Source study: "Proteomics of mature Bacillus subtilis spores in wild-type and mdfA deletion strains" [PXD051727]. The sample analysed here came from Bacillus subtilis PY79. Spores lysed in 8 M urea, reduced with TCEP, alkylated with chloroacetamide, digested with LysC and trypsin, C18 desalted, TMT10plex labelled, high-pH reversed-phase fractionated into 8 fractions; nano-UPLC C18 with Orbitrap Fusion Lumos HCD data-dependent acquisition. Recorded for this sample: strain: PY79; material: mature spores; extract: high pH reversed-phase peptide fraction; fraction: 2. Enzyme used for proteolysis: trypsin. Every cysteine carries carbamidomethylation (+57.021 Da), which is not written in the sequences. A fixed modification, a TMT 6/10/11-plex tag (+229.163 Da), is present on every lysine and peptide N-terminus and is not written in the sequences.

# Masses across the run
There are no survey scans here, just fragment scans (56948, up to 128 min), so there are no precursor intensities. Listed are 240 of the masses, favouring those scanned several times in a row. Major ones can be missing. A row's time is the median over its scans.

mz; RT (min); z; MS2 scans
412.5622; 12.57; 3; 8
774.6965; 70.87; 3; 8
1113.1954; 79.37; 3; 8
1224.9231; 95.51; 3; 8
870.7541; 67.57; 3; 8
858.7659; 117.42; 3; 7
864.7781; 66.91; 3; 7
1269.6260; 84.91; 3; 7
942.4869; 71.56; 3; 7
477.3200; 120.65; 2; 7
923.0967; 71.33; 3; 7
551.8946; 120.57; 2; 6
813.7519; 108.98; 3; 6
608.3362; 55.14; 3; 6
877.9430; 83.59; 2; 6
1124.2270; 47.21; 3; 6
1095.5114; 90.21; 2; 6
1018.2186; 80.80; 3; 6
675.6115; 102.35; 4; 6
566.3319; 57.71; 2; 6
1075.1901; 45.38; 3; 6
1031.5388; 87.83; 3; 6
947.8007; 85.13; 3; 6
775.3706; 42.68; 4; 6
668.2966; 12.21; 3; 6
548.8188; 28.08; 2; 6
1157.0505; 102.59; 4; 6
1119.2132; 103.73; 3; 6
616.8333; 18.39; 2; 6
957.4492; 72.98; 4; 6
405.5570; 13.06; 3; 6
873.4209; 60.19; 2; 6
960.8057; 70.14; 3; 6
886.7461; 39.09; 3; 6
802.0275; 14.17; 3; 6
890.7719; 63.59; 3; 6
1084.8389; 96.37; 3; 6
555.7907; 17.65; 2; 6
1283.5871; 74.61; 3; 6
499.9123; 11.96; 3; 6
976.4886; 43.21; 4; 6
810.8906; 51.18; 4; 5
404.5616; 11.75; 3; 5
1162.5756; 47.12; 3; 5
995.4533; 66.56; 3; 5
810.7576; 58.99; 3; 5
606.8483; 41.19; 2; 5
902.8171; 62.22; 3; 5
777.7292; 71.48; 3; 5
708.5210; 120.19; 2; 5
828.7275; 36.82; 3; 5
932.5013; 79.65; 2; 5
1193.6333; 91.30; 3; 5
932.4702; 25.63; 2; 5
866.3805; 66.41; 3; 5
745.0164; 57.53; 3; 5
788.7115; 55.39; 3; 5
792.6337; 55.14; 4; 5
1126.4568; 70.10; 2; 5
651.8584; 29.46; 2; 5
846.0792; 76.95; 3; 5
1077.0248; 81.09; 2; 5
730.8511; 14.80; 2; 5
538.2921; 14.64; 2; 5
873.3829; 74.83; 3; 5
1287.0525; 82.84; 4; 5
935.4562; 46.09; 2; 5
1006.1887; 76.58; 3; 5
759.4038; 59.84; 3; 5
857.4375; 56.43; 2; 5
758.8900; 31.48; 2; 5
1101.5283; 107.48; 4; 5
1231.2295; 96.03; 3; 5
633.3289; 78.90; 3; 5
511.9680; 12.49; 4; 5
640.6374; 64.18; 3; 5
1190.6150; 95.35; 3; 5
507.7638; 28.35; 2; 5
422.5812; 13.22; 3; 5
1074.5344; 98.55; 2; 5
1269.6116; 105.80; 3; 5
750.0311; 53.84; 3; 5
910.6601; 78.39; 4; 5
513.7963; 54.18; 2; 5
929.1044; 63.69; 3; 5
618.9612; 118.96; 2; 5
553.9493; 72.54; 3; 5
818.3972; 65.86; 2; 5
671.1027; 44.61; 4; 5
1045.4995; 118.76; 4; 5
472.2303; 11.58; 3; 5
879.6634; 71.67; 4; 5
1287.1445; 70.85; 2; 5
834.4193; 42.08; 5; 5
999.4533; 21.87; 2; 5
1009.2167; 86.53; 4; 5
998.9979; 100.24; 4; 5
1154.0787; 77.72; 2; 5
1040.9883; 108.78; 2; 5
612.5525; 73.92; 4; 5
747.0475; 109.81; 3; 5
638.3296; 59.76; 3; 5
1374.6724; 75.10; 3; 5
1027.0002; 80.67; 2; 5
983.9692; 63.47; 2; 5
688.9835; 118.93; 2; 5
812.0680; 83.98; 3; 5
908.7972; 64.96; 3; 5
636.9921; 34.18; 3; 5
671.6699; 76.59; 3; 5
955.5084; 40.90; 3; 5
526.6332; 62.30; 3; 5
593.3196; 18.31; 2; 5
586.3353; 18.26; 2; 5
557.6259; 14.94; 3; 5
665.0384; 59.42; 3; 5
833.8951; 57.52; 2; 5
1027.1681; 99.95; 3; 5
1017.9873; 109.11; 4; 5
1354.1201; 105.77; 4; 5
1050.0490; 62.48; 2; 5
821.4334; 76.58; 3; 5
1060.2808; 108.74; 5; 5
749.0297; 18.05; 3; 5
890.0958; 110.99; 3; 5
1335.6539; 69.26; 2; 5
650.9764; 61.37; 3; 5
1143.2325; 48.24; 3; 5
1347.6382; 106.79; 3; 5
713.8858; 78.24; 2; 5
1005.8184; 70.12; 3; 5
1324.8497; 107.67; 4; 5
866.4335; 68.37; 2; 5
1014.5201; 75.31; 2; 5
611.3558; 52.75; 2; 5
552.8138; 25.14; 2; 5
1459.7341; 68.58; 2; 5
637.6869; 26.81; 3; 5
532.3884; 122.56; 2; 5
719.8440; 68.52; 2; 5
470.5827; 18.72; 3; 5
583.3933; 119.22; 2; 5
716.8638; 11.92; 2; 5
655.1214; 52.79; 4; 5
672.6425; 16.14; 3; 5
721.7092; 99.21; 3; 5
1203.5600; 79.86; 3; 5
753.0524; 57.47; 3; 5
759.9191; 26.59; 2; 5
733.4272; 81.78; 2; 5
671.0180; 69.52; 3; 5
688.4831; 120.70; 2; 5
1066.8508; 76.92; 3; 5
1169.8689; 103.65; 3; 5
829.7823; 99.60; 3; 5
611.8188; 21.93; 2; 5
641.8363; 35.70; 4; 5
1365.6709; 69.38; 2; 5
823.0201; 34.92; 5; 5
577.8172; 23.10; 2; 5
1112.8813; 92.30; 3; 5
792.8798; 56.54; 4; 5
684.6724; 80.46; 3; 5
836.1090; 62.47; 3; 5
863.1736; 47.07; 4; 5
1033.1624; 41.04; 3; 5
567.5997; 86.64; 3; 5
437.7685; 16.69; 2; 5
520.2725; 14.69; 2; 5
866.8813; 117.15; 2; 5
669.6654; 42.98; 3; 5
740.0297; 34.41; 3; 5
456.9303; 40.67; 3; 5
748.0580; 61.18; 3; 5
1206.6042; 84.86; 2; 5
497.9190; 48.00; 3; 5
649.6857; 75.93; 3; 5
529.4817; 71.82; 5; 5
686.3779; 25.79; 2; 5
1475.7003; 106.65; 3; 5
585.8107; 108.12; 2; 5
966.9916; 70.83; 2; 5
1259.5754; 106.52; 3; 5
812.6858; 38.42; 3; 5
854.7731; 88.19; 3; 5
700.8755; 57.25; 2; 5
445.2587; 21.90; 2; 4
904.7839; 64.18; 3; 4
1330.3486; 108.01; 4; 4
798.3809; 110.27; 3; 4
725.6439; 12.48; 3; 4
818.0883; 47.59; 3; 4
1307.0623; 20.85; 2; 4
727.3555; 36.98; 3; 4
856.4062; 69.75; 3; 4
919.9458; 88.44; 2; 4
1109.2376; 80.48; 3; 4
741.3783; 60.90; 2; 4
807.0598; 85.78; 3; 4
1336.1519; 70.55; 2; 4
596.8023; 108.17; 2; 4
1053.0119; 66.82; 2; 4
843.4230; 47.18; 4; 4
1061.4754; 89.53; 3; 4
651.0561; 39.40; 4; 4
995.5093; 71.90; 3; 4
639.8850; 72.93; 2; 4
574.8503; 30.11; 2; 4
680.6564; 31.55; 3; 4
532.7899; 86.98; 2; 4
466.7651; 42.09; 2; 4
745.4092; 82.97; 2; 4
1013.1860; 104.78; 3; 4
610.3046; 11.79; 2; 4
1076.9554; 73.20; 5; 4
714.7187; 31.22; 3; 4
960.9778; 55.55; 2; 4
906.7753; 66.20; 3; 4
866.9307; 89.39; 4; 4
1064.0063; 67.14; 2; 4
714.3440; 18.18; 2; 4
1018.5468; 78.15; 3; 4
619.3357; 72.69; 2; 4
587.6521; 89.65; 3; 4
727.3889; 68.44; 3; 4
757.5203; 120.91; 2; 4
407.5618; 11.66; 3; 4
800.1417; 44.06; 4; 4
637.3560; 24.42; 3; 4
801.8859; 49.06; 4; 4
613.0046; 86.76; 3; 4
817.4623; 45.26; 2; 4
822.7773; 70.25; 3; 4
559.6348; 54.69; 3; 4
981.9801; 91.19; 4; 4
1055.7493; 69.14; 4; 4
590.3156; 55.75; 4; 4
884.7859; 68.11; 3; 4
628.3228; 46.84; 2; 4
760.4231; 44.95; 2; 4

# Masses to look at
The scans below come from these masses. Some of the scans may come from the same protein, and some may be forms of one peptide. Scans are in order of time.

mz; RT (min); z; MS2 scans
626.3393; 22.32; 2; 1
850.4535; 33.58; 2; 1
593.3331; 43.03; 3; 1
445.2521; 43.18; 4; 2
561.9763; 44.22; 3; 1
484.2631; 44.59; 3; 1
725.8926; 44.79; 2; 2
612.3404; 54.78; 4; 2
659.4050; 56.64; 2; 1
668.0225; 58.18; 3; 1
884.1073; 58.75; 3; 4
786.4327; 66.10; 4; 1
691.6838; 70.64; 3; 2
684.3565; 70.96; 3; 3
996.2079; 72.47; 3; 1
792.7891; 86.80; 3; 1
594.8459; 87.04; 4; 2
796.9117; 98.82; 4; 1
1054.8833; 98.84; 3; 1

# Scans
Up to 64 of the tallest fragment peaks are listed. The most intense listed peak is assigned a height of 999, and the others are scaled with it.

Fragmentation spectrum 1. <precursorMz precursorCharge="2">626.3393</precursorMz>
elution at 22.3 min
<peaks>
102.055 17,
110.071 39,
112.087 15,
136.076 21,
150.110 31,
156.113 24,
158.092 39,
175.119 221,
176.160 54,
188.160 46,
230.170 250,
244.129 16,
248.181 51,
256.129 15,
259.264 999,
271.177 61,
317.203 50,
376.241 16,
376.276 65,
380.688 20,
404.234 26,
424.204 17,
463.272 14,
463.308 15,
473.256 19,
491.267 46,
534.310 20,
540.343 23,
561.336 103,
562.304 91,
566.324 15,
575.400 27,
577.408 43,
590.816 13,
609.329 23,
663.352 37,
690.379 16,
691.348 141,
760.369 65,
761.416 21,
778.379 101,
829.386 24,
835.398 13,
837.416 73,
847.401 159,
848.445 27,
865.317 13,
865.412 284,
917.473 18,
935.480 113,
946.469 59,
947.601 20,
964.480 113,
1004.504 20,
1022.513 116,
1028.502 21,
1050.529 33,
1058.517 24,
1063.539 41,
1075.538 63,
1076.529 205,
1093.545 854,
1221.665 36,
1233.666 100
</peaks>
Best match: SSSAESSVIR 99%
Source protein: Lon protease 1 (lon1, P37945)
Ion assignments: immonium E = 102.055, immonium R-NH3 = 112.087, y1-NH3 = 158.092, y1 = 175.119, cleaved tag = 230.170, y2-NH3 = 271.177, b1 = 317.203, a2 = 376.241, b2 = 404.234, a3 = 463.272, b3-H2O = 473.256, b3 = 491.267, a4 = 534.310, y5 = 561.336, b4 = 562.304, a5 = 663.352, y6 = 690.379, b5 = 691.348, b6-H2O = 760.369, y7 = 761.416, b6 = 778.379, a7 = 837.416, b7-H2O = 847.401, y8 = 848.445, b7 = 865.412, y9-H2O = 917.473, y9 = 935.480, b8-H2O = 946.469, b8 = 964.480

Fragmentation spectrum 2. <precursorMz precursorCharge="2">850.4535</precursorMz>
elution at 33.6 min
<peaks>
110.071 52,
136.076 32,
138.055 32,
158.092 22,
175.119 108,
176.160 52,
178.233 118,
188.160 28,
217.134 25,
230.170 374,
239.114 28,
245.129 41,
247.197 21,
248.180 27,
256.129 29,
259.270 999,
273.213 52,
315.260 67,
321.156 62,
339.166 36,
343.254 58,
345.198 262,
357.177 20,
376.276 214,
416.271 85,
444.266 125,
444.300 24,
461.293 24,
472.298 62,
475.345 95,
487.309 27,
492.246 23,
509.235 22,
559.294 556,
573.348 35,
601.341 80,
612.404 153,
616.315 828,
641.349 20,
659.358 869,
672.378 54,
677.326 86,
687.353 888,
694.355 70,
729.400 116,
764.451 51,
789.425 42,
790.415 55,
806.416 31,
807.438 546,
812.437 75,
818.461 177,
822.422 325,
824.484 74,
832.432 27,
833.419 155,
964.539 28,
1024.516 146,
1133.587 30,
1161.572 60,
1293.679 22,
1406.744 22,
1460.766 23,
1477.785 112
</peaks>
Best match: IEEAGM[Oxidation]PDHVK 90%
Source protein: Lon protease 1 (lon1, P37945)
Ion assignments: immonium H = 110.071, cleaved tag = 230.170, a1 = 315.260, b1 = 343.254, y1 = 376.276, a2 = 444.300, b2 = 472.298, y2 = 475.345, a3 = 573.348, b3 = 601.341, y3 = 612.404, b4 = 672.378, b5 = 729.400, b6-CH4SO = 812.437, precursor-CH4SO(2+) = 818.461, y5 = 824.484, y7-CH4SO = 964.539, b8-CH4SO = 1024.516, b9-CH4SO = 1161.572

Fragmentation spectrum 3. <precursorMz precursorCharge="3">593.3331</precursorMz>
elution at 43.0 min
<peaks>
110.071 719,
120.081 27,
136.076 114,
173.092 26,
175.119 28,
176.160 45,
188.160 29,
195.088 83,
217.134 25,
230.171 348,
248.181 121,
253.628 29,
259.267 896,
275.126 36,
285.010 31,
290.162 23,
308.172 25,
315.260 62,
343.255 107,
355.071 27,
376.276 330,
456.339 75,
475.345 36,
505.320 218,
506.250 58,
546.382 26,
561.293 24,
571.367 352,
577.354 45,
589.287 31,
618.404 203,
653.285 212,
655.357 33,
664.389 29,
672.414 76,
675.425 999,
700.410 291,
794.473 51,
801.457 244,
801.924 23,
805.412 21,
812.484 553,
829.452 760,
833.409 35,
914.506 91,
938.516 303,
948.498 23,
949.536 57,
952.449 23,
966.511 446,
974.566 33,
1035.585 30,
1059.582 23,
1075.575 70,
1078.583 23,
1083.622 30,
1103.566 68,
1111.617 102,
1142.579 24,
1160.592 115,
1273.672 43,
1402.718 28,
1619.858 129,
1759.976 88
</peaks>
Best match: LLDEEHHGLEK 99%
Source protein: Lon protease 1 (lon1, P37945)
Ion assignments: immonium H = 110.071, internal HG = 195.088, cleaved tag = 230.171, internal HH = 275.126, internal HGL = 308.172, a1 = 315.260, b1 = 343.255, y1 = 376.276, b2 = 456.339, y2 = 505.320, b3 = 571.367, y3 = 618.404, a4 = 672.414, y4 = 675.425, b4 = 700.410, y5-H2O = 794.473, a5 = 801.457, y5 = 812.484, b5 = 829.452, a6 = 938.516, b6-H2O = 948.498, y6 = 949.536, b6 = 966.511, a7 = 1075.575, y7 = 1078.583, b7 = 1103.566, b8-H2O = 1142.579, b8 = 1160.592, b9 = 1273.672, b10 = 1402.718

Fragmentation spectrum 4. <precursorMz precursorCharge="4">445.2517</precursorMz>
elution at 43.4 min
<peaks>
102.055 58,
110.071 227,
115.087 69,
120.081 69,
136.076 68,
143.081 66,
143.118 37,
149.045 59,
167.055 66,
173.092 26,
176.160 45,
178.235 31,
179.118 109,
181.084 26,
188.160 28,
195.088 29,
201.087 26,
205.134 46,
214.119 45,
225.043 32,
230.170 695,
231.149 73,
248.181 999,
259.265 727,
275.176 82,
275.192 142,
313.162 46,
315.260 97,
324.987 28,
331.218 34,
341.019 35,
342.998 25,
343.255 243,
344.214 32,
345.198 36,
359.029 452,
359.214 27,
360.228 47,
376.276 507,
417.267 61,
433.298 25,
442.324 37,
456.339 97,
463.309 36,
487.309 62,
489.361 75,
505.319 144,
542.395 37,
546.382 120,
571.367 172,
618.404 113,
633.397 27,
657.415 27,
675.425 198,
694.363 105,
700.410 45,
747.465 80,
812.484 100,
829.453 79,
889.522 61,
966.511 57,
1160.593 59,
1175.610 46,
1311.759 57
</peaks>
The same neutral mass as scan 3, in a different charge state and at about the same time. Recurring here: scan 3's b5, b6, b8, y1, y2, y3, y4 and y5.
Best match: LLDEEHHGLEK 99%
Source protein: Lon protease 1 (lon1, P37945)
Ion assignments: immonium E = 102.055, immonium H = 110.071, cleaved tag = 230.170, a1 = 315.260, b1 = 343.255, y1 = 376.276, b2 = 456.339, y2-H2O = 487.309, y2 = 505.319, b3 = 571.367, y3 = 618.404, y4-H2O = 657.415, y4 = 675.425, b4 = 700.410, y5 = 812.484, b5 = 829.453, b6 = 966.511, b8 = 1160.593

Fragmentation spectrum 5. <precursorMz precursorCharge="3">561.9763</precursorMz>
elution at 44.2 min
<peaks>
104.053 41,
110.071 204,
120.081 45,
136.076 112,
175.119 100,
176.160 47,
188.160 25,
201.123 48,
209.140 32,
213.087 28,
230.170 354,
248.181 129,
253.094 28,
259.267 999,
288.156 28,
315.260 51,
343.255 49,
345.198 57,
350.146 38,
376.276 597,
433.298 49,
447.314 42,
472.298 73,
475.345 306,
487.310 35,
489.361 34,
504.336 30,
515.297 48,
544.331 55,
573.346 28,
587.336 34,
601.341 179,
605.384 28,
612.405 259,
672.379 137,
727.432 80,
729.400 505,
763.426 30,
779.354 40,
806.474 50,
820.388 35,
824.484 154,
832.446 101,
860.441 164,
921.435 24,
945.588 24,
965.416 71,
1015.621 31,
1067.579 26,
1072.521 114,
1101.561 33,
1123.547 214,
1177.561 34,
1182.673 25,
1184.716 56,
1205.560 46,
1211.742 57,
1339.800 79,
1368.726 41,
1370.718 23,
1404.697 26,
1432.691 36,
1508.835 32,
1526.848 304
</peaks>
Compared with scan 2, this peptide measures about 15.99 Da lighter. The peaks in common include that scan's b2, b3, b4, b5, y1, y2, y3 and y5.
Best match: IEEAGMPDHVK 99%
Source protein: Lon protease 1 (lon1, P37945)
Ion assignments: immonium M = 104.053, immonium H = 110.071, internal PD = 213.087, cleaved tag = 230.170, internal DH = 253.094, a1 = 315.260, b1 = 343.255, internal PDH = 350.146, y1 = 376.276, b2 = 472.298, y2 = 475.345, a3 = 573.346, b3 = 601.341, y3 = 612.405, b4 = 672.379, y4 = 727.432, b5 = 729.400, y5-H2O = 806.474, y5 = 824.484, a6 = 832.446, b6 = 860.441, b8 = 1072.521

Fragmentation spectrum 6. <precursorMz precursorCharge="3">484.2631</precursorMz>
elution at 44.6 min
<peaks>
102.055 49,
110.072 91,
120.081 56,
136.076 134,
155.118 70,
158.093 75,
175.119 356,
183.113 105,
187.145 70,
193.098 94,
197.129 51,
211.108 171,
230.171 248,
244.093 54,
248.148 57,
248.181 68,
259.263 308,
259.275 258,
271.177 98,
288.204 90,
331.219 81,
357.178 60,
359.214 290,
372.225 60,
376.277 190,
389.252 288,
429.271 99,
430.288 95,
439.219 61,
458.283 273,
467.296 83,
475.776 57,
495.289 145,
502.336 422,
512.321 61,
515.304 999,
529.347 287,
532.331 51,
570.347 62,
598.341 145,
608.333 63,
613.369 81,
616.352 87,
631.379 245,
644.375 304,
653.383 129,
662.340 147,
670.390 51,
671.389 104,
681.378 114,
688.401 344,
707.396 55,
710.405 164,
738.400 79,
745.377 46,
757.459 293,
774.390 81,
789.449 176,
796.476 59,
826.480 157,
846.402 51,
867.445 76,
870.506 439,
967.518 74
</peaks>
Best match: EVGM[Oxidation]TGEITLR 99%
Source protein: Lon protease 1 (lon1, P37945)
Ion assignments: immonium E = 102.055, y1-NH3 = 158.093, y1 = 175.119, cleaved tag = 230.171, y2-NH3 = 271.177, y2 = 288.204, a1 = 331.219, b1 = 359.214, y3-NH3 = 372.225, y3 = 389.252, a2 = 430.288, b2 = 458.283, y4 = 502.336, b3 = 515.304, b4-CH4SO = 598.341, y5-H2O = 613.369, y5 = 631.379, b4 = 662.340, y6-H2O = 670.390, y6 = 688.401, b5-H2O = 745.377, y7 = 789.449

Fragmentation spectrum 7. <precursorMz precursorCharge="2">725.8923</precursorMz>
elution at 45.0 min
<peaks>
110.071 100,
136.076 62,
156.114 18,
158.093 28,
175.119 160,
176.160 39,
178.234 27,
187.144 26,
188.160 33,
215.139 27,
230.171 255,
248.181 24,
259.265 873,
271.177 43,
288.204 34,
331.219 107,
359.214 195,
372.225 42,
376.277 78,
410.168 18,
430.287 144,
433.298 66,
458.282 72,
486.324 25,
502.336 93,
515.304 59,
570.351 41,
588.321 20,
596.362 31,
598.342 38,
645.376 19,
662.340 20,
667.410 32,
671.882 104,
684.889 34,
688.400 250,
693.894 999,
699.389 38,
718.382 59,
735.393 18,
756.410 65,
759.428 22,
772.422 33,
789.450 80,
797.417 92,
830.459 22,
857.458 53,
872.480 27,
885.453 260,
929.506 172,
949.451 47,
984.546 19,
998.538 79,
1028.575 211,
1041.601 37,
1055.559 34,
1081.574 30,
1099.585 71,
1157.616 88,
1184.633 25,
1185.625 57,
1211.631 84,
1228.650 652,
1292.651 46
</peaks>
The same neutral mass as scan 6, at another charge and at about the same time. Recurring here: scan 6's b2, b3, b4, y1, y2, y4, y6 and y7.
Best match: EVGM[Oxidation]TGEITLR 99%
Source protein: Lon protease 1 (lon1, P37945)
Ion assignments: y1-NH3 = 158.093, y1 = 175.119, cleaved tag = 230.171, y2-NH3 = 271.177, y2 = 288.204, a1 = 331.219, b1 = 359.214, y3-NH3 = 372.225, a2 = 430.287, b2 = 458.282, y4 = 502.336, b3 = 515.304, b4-CH4SO = 598.342, b4 = 662.340, y6 = 688.400, precursor-CH4SO(2+) = 693.894, b5-CH4SO = 699.389, b6-CH4SO = 756.410, y7-NH3 = 772.422, y7 = 789.450, y8-CH4SO = 872.480, b7-CH4SO = 885.453, y9-CH4SO = 929.506, b7 = 949.451, b8-CH4SO = 998.538, y10-CH4SO = 1028.575, b9-CH4SO = 1099.585

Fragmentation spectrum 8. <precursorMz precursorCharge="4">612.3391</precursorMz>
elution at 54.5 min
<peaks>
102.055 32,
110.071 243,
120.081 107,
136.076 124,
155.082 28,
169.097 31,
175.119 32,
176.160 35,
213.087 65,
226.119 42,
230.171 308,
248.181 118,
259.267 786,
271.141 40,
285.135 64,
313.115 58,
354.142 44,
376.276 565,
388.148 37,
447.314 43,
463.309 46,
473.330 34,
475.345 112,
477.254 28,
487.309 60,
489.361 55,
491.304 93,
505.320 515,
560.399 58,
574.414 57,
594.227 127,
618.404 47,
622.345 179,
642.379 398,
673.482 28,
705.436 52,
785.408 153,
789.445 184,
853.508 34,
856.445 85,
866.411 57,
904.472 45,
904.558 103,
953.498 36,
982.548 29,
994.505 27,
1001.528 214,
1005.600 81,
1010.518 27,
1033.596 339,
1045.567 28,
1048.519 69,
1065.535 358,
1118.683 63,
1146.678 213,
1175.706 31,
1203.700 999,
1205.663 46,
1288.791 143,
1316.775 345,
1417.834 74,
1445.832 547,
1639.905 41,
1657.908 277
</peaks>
Best match: SKTEELGIEPDFHEK 99%
Source protein: Lon protease 1 (lon1, P37945)
Ion assignments: immonium E = 102.055, immonium H = 110.071, immonium F = 120.081, internal PD = 213.087, cleaved tag = 230.171, internal FH = 285.135, y1 = 376.276, y2-H2O = 487.309, y2 = 505.320, y3 = 642.379, y4 = 789.445, y5 = 904.472, b4 = 904.558, y6 = 1001.528, a5 = 1005.600, b5 = 1033.596, a6 = 1118.683, b6 = 1146.678, a7 = 1175.706, b7 = 1203.700, a8 = 1288.791, b8 = 1316.775, a9 = 1417.834, b9 = 1445.832, b11-H2O = 1639.905, b11 = 1657.908

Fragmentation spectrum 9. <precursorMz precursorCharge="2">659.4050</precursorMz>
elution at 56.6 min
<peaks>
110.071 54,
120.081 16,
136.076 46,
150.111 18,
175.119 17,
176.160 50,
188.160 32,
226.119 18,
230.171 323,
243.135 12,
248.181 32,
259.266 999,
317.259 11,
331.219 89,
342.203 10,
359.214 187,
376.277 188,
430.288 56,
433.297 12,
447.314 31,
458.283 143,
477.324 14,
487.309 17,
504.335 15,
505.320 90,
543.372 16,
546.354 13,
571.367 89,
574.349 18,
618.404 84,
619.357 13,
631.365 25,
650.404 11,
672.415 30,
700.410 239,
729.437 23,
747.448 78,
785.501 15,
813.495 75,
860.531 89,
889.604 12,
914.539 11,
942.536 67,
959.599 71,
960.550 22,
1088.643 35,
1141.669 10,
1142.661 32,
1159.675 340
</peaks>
Best match: EVLEIEK 99%
Source protein: Lon protease 1 (lon1, P37945)
Ion assignments: cleaved tag = 230.171, internal LE = 243.135, a1 = 331.219, internal VLE = 342.203, b1 = 359.214, y1 = 376.277, a2 = 430.288, b2 = 458.283, y2-H2O = 487.309, y2 = 505.320, a3 = 543.372, b3 = 571.367, y3 = 618.404, precursor-H2O(2+) = 650.404, a4 = 672.415, b4 = 700.410, y4-H2O = 729.437, y4 = 747.448, a5 = 785.501, b5 = 813.495, y5 = 860.531, a6 = 914.539, b6 = 942.536, y6 = 959.599

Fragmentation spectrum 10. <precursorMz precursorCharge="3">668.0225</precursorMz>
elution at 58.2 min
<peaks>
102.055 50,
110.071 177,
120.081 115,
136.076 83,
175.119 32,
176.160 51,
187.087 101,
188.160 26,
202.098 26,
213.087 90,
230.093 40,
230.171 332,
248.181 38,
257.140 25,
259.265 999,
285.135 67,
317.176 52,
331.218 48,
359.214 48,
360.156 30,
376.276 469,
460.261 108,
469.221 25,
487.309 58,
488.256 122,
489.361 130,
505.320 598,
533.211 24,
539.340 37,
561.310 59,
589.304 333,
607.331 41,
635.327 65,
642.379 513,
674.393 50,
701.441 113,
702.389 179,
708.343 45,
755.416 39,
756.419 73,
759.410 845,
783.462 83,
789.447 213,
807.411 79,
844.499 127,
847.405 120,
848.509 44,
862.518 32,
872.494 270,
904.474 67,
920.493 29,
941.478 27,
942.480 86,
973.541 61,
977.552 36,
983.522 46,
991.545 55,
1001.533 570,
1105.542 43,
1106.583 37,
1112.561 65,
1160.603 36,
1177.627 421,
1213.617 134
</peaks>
Compared with scan 8, the neutral mass is about 444.28 Da lighter. The peaks in common include scan 8's y1, y2, y3, y4 and y5. Moved by the same mass: scan 8's b5 to 589.304 (b3 here), b6 to 702.389 (b4 here), b7 to 759.410 (b5 here), b8 to 872.494 (b6 here), b9 to 1001.533 (b7 here).
Best match: TEELGIEPDFHEK 99%
Source protein: Lon protease 1 (lon1, P37945)
Ion assignments: immonium E = 102.055, immonium H = 110.071, immonium F = 120.081, internal PD = 213.087, cleaved tag = 230.171, internal FH-CO = 257.140, internal FH = 285.135, b1 = 331.218, internal PDF = 360.156, y1 = 376.276, b2 = 460.261, y2-H2O = 487.309, y2 = 505.320, a3 = 561.310, b3 = 589.304, y3 = 642.379, a4 = 674.393, b4 = 702.389, b5 = 759.410, y4 = 789.447, a6 = 844.499, b6 = 872.494, y5 = 904.474, a7 = 973.541, b7-H2O = 983.522, b7 = 1001.533, y7-H2O = 1112.561, b9 = 1213.617
Probably co-isolated: EEFPDLK (2+), giving b2 = 488.256, y2 = 489.361, b3 = 635.327, y4 = 701.441, b5 = 847.405, y5 = 848.509, y6 = 977.552

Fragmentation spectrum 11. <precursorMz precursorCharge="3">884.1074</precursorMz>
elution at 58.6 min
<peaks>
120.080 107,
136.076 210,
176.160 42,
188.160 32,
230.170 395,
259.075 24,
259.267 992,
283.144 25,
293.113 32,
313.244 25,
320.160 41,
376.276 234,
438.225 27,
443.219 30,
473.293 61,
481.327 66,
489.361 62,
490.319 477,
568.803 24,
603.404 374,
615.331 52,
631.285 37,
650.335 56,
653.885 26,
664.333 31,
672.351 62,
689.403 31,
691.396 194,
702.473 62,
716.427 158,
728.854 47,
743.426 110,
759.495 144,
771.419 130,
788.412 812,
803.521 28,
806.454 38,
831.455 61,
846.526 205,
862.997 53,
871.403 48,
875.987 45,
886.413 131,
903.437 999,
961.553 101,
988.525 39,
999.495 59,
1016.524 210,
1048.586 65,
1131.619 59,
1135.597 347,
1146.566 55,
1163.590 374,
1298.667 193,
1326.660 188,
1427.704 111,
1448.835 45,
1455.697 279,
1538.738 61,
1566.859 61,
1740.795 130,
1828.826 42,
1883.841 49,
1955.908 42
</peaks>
Best match: unknown

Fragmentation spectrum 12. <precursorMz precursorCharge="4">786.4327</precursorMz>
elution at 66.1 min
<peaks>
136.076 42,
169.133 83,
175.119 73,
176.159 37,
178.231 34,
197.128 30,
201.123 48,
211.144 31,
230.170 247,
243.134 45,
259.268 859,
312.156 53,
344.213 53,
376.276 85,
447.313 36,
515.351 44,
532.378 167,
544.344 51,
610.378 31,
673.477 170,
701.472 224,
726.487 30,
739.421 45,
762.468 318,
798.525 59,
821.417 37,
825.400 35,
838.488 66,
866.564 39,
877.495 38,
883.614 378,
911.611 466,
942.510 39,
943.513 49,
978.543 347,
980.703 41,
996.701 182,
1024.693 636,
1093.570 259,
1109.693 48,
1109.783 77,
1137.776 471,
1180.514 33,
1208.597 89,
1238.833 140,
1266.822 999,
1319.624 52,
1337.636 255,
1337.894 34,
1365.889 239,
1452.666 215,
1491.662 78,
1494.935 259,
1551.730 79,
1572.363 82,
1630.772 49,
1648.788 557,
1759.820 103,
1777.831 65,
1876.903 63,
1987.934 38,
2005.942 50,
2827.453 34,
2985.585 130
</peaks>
Best match: NKPILLEVEPVDEDDTDTEKR 99%
Source protein: Putative acetyltransferase YjbC (yjbC, O31601)
Ion assignments: internal PV-CO = 169.133, y1 = 175.119, internal PV = 197.128, internal PI = 211.144, cleaved tag = 230.170, internal LE = 243.134, internal PVD = 312.156, b1 = 344.213, y2-NH3 = 515.351, y2 = 532.378, a2 = 673.477, b2 = 701.472, y4 = 762.468, b3 = 798.525, y5 = 877.495, a4 = 883.614, b4 = 911.611, y6 = 978.543, a5 = 996.701, b5 = 1024.693, y7 = 1093.570, a6 = 1109.783, b6 = 1137.776, y8 = 1208.597, a7 = 1238.833, b7 = 1266.822, y9-H2O = 1319.624, y9 = 1337.636, a8 = 1337.894, b8 = 1365.889, y10 = 1452.666, b9 = 1494.935, y11 = 1551.730, y12-H2O = 1630.772, y12 = 1648.788, y13-H2O = 1759.820, y13 = 1777.831, y14 = 1876.903, y15-H2O = 1987.934, y15 = 2005.942

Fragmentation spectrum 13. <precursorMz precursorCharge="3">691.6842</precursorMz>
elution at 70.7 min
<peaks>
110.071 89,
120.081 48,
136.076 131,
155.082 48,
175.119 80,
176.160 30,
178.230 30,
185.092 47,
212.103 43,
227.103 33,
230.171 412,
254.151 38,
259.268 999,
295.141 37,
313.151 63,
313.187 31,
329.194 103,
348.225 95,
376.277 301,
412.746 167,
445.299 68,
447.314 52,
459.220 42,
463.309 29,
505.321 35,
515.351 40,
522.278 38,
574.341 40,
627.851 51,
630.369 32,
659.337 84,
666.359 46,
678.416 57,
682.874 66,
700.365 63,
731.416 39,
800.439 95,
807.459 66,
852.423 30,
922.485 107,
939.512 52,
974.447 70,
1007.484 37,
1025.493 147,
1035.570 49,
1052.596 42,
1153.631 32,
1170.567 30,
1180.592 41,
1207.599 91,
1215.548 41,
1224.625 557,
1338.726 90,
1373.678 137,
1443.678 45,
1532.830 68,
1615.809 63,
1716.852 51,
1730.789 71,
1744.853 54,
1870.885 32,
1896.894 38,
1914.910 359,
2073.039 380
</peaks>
Best match: not identified

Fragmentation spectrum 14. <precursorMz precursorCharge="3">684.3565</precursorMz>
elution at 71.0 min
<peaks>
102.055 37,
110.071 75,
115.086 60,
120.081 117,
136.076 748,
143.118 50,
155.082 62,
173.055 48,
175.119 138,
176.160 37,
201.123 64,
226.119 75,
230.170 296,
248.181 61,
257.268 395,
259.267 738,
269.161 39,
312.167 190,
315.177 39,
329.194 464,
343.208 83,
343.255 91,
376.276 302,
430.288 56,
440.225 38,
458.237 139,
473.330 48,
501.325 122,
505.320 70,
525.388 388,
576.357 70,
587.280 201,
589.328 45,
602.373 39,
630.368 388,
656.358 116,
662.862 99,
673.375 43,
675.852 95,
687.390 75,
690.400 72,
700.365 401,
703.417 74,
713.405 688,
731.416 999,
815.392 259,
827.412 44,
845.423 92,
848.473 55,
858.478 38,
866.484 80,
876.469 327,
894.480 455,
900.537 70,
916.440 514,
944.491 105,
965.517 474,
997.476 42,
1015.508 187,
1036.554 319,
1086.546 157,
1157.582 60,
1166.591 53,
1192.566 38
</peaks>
Best match: ISAETYAAVTDIEEPGR 99%
Source protein: Lon protease 1 (lon1, P37945)
Ion assignments: immonium E = 102.055, immonium Y = 136.076, internal PG = 155.082, y1 = 175.119, internal VT = 201.123, cleaved tag = 230.170, y3-NH3 = 312.167, y3 = 329.194, b1 = 343.255, b2 = 430.288, y4-H2O = 440.225, y4 = 458.237, a3 = 473.330, b3 = 501.325, y5 = 587.280, a4 = 602.373, b4 = 630.368, y6 = 700.365, a5 = 703.417, b5-H2O = 713.405, b5 = 731.416, y7 = 815.392, a6 = 866.484, b6-H2O = 876.469, b6 = 894.480, y8 = 916.440, b7 = 965.517, y9 = 1015.508, b8 = 1036.554, y10 = 1086.546, y11 = 1157.582

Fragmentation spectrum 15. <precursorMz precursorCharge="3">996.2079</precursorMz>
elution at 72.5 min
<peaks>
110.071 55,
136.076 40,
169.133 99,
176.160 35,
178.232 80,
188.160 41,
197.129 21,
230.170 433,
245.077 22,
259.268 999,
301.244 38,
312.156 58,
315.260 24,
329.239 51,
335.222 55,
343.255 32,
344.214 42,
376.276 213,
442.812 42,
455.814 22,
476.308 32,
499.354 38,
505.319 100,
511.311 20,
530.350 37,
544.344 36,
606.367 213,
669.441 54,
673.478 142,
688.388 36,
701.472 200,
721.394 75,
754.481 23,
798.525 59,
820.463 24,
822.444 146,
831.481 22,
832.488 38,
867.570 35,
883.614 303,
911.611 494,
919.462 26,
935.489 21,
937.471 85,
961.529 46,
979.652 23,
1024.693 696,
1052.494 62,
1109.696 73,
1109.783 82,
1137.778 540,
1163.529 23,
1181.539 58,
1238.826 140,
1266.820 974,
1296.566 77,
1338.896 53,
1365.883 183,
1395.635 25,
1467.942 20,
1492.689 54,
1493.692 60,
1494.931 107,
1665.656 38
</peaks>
Against scan 12, this peptide measures about 156.10 Da lighter. The peaks in common include that scan's b2, b3, b4, b5, b6, b7, b8 and b9. Moved by the same mass: scan 12's y2 to 376.276 (y1 here), y4 to 606.367 (y3 here), y5 to 721.394 (y4 here), y6 to 822.444 (y5 here), y7 to 937.471 (y6 here).
Best match: NKPILLEVEPVDEDDTDTEK 99%
Source protein: Putative acetyltransferase YjbC (yjbC, O31601)
Ion assignments: internal PV-CO = 169.133, internal PV = 197.129, cleaved tag = 230.170, internal DE = 245.077, internal PVD = 312.156, b1 = 344.214, y1 = 376.276, y2 = 505.319, y3 = 606.367, a2 = 673.478, b2 = 701.472, y4 = 721.394, b3 = 798.525, y5 = 822.444, a4 = 883.614, b4 = 911.611, y6-H2O = 919.462, y6 = 937.471, b5 = 1024.693, y7 = 1052.494, a6 = 1109.783, b6 = 1137.778, y8-H2O = 1163.529, y8 = 1181.539, a7 = 1238.826, b7 = 1266.820, y9 = 1296.566, b8 = 1365.883, y10 = 1395.635, y11 = 1492.689, y11+i = 1493.692, b9 = 1494.931

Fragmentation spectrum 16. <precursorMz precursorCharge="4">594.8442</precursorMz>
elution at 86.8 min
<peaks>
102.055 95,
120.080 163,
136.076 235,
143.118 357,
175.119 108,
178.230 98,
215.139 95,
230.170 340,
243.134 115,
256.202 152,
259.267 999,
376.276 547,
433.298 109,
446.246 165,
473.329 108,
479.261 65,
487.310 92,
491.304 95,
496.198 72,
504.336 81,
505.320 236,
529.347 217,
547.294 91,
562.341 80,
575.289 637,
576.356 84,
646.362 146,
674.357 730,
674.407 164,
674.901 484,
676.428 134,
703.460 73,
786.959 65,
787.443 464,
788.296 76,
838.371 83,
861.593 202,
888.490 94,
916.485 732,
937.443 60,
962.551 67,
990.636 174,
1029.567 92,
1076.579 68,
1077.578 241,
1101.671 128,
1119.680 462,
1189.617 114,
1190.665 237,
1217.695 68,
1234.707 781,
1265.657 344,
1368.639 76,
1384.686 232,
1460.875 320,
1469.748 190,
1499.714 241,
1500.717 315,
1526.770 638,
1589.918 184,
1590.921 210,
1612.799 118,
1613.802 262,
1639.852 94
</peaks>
Best match: TDEVLEIIDEEKQK 99%
Source protein: Putative acetyltransferase YjbC (yjbC, O31601)
Ion assignments: immonium E = 102.055, internal LE-CO = 215.139, cleaved tag = 230.170, internal LE = 243.134, y1 = 376.276, b2 = 446.246, y2-NH3 = 487.310, y2 = 504.336, a3 = 547.294, b3 = 575.289, a4 = 646.362, b4 = 674.357, b5 = 787.443, y3 = 861.593, a6 = 888.490, b6 = 916.485, y4 = 990.636, b7 = 1029.567, y5-H2O = 1101.671, y5 = 1119.680, y6 = 1234.707, y8 = 1460.875, y9 = 1589.918, y9+i = 1590.921

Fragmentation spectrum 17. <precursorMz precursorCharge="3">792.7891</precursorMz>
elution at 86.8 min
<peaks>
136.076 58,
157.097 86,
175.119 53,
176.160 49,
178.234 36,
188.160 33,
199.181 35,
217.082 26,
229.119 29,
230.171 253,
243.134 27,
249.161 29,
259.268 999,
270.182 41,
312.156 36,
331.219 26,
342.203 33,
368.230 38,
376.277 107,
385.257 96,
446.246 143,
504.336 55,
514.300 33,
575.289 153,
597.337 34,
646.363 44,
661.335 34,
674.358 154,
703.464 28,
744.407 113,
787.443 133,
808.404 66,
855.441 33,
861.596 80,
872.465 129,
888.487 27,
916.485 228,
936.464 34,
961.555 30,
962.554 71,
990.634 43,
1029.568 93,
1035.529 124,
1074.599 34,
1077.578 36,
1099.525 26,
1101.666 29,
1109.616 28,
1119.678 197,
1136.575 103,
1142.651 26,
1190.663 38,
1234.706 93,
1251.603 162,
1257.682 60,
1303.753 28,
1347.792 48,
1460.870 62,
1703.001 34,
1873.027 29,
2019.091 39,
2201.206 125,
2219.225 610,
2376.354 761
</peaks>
Same neutral mass as scan 16, in a different charge state and at about the same time. The peaks in common include scan 16's b7, y1, y2, y3, y4, y5, y6 and y8.
Best match: TDEVLEIIDEEKQK 99%
Source protein: Putative acetyltransferase YjbC (yjbC, O31601)
Ion assignments: cleaved tag = 230.171, b1 = 331.219, internal EVL = 342.203, y1 = 376.277, b2 = 446.246, y2 = 504.336, b3 = 575.289, a4 = 646.363, b4 = 674.358, internal EEKQ = 744.407, b5 = 787.443, y3 = 861.596, a6 = 888.487, b6 = 916.485, y4 = 990.634, b7 = 1029.568, y5-H2O = 1101.666, y5 = 1119.678, b8 = 1142.651, y6 = 1234.706, b9 = 1257.682, y7 = 1347.792, y8 = 1460.870, y10 = 1703.001, b12 = 1873.027, precursor = 2376.354

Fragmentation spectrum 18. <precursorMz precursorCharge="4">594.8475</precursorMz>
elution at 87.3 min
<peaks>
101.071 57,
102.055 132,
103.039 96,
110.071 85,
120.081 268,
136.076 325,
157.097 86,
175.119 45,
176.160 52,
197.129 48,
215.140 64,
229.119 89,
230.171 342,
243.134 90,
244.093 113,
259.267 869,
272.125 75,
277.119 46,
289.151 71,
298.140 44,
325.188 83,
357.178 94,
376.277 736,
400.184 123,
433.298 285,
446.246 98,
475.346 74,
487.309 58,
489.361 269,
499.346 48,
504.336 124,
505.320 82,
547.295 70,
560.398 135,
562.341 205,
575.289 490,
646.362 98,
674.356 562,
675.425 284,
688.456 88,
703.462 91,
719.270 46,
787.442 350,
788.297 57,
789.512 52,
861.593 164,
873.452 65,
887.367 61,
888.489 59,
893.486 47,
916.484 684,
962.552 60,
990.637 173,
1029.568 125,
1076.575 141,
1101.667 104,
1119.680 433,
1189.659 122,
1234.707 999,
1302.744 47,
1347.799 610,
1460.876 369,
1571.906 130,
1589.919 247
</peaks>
Same precursor as scan 16. Recurring here: scan 16's y1, y2, y3, y4, y5, y6, y8 and y9.
Best match: TDEVLEIIDEEKQK 90%
Source protein: Putative acetyltransferase YjbC (yjbC, O31601)
Ion assignments: immonium Q = 101.071, immonium E = 102.055, internal LE-CO = 215.140, internal EV = 229.119, cleaved tag = 230.171, internal LE = 243.134, y1 = 376.277, b2 = 446.246, y2-NH3 = 487.309, y2 = 504.336, a3 = 547.295, b3 = 575.289, a4 = 646.362, b4 = 674.356, b5 = 787.442, y3 = 861.593, a6 = 888.489, b6 = 916.484, y4 = 990.637, b7 = 1029.568, y5-H2O = 1101.667, y5 = 1119.680, y6 = 1234.707, y7 = 1347.799, y8 = 1460.876, y9-H2O = 1571.906, y9 = 1589.919

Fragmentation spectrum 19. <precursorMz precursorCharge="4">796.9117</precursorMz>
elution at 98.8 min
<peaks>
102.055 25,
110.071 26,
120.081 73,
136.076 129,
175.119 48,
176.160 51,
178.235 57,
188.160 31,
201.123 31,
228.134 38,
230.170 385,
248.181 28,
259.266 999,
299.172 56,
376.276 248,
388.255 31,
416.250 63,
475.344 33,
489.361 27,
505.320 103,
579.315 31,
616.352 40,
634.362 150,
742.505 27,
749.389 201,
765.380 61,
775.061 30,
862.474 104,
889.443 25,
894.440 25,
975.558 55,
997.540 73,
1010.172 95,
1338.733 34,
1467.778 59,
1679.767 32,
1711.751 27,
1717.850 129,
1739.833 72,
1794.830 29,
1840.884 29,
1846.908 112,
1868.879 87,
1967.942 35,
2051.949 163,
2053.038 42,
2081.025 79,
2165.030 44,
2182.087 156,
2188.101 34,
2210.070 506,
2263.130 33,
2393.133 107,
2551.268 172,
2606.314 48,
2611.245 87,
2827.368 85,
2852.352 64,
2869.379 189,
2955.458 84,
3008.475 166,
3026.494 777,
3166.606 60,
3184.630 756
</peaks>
Best match: WYGESYEKTDEVLEIIDEEK and a sodium ion in place of a proton (+21.982 Da), position not fixed by the fragments 90%
Source protein: Putative acetyltransferase YjbC (yjbC, O31601)
Ion assignments: immonium E = 102.055, immonium Y = 136.076, cleaved tag = 230.170, y1 = 376.276, a1 = 388.255, b1 = 416.250, y2 = 505.320, b2 = 579.315, y3-H2O = 616.352, y3 = 634.362, y4 = 749.389, b4 = 765.380, y5 = 862.474, y6 = 975.558, y10 = 1467.778, b10 = 1717.850, a11 = 1840.884, b11 = 1868.879, b12 = 1967.942, a13 = 2053.038, b13 = 2081.025, a14 = 2182.087, b14 = 2210.070, b17 = 2551.268, y18 = 2606.314, precursor = 3184.630

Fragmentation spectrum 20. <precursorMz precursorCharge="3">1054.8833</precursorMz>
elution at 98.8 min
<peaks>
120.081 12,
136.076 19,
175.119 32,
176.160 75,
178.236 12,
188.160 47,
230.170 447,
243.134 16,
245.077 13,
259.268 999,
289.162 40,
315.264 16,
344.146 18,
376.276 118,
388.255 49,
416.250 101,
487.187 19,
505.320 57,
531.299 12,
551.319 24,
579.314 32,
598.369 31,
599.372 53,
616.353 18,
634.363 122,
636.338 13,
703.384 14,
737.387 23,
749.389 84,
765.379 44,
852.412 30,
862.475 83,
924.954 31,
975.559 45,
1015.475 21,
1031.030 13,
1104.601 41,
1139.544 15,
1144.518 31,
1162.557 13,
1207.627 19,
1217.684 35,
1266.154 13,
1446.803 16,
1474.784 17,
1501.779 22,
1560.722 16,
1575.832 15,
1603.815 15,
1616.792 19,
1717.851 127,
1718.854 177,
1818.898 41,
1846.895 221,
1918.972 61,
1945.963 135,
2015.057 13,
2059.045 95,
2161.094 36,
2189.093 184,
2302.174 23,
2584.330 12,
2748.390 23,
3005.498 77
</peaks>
Relative to scan 19, the neutral mass is about 21.99 Da lighter. The peaks in common include that scan's b4, b10, y1, y2, y3, y4, y5 and y6. Shifted by that mass: scan 19's b11 to 1846.895, b12 to 1945.963, b13 to 2059.045, y18 to 2584.330.
Best match: WYGESYEKTDEVLEIIDEEK 99%
Source protein: Putative acetyltransferase YjbC (yjbC, O31601)
Ion assignments: immonium Y = 136.076, cleaved tag = 230.170, internal DEV = 344.146, y1 = 376.276, a1 = 388.255, b1 = 416.250, y2 = 505.320, a2 = 551.319, b2 = 579.314, y3-H2O = 616.353, y3 = 634.363, b3 = 636.338, internal EKTD = 703.384, a4 = 737.387, y4 = 749.389, b4 = 765.379, b5 = 852.412, y5 = 862.475, y6 = 975.559, b6 = 1015.475, y7 = 1104.601, b7 = 1144.518, b16(2+) = 1207.627, y8 = 1217.684, b8 = 1501.779, b10 = 1717.851, b10+i = 1718.854, a11 = 1818.898, b11 = 1846.895, b12 = 1945.963, b13 = 2059.045, y18 = 2584.330

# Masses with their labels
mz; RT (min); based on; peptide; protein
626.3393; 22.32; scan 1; SSSAESSVIR; lon1
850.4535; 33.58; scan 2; IEEAGM[Oxidation]PDHVK; lon1
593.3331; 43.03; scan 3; LLDEEHHGLEK; lon1
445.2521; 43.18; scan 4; LLDEEHHGLEK; lon1
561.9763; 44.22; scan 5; IEEAGMPDHVK; lon1
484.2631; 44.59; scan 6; EVGM[Oxidation]TGEITLR; lon1
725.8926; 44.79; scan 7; EVGM[Oxidation]TGEITLR; lon1
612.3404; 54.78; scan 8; SKTEELGIEPDFHEK; lon1
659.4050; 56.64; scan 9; EVLEIEK; lon1
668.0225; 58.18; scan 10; TEELGIEPDFHEK; lon1
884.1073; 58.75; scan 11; unknown; -
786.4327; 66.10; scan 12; NKPILLEVEPVDEDDTDTEKR; yjbC
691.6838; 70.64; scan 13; unknown; -
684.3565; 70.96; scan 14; ISAETYAAVTDIEEPGR; lon1
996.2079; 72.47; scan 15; NKPILLEVEPVDEDDTDTEK; yjbC
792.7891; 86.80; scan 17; TDEVLEIIDEEKQK; yjbC
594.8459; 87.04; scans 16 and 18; TDEVLEIIDEEKQK; yjbC
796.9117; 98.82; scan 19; WYGESYEKTDEVLEIIDEEK + a sodium ion in place of a proton (+21.982 Da) (site open); yjbC
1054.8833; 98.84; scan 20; WYGESYEKTDEVLEIIDEEK; yjbC

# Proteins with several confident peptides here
- Scans 1, 2, 3, 4, 5, 6, 7, 8, 9, 10 and 14: 8 peptides of Lon protease 1 (lon1, P37945). These scans cover residues 146-162, 203-209, 256-266, 281-290, 317-327, 645-659 and 698-708 of its 774 residues.
- Scans 12, 15, 16, 17, 18, 19 and 20: 4 peptides of Putative acetyltransferase YjbC (yjbC, O31601). These scans cover residues 80-100 and 164-185 of its 192 residues.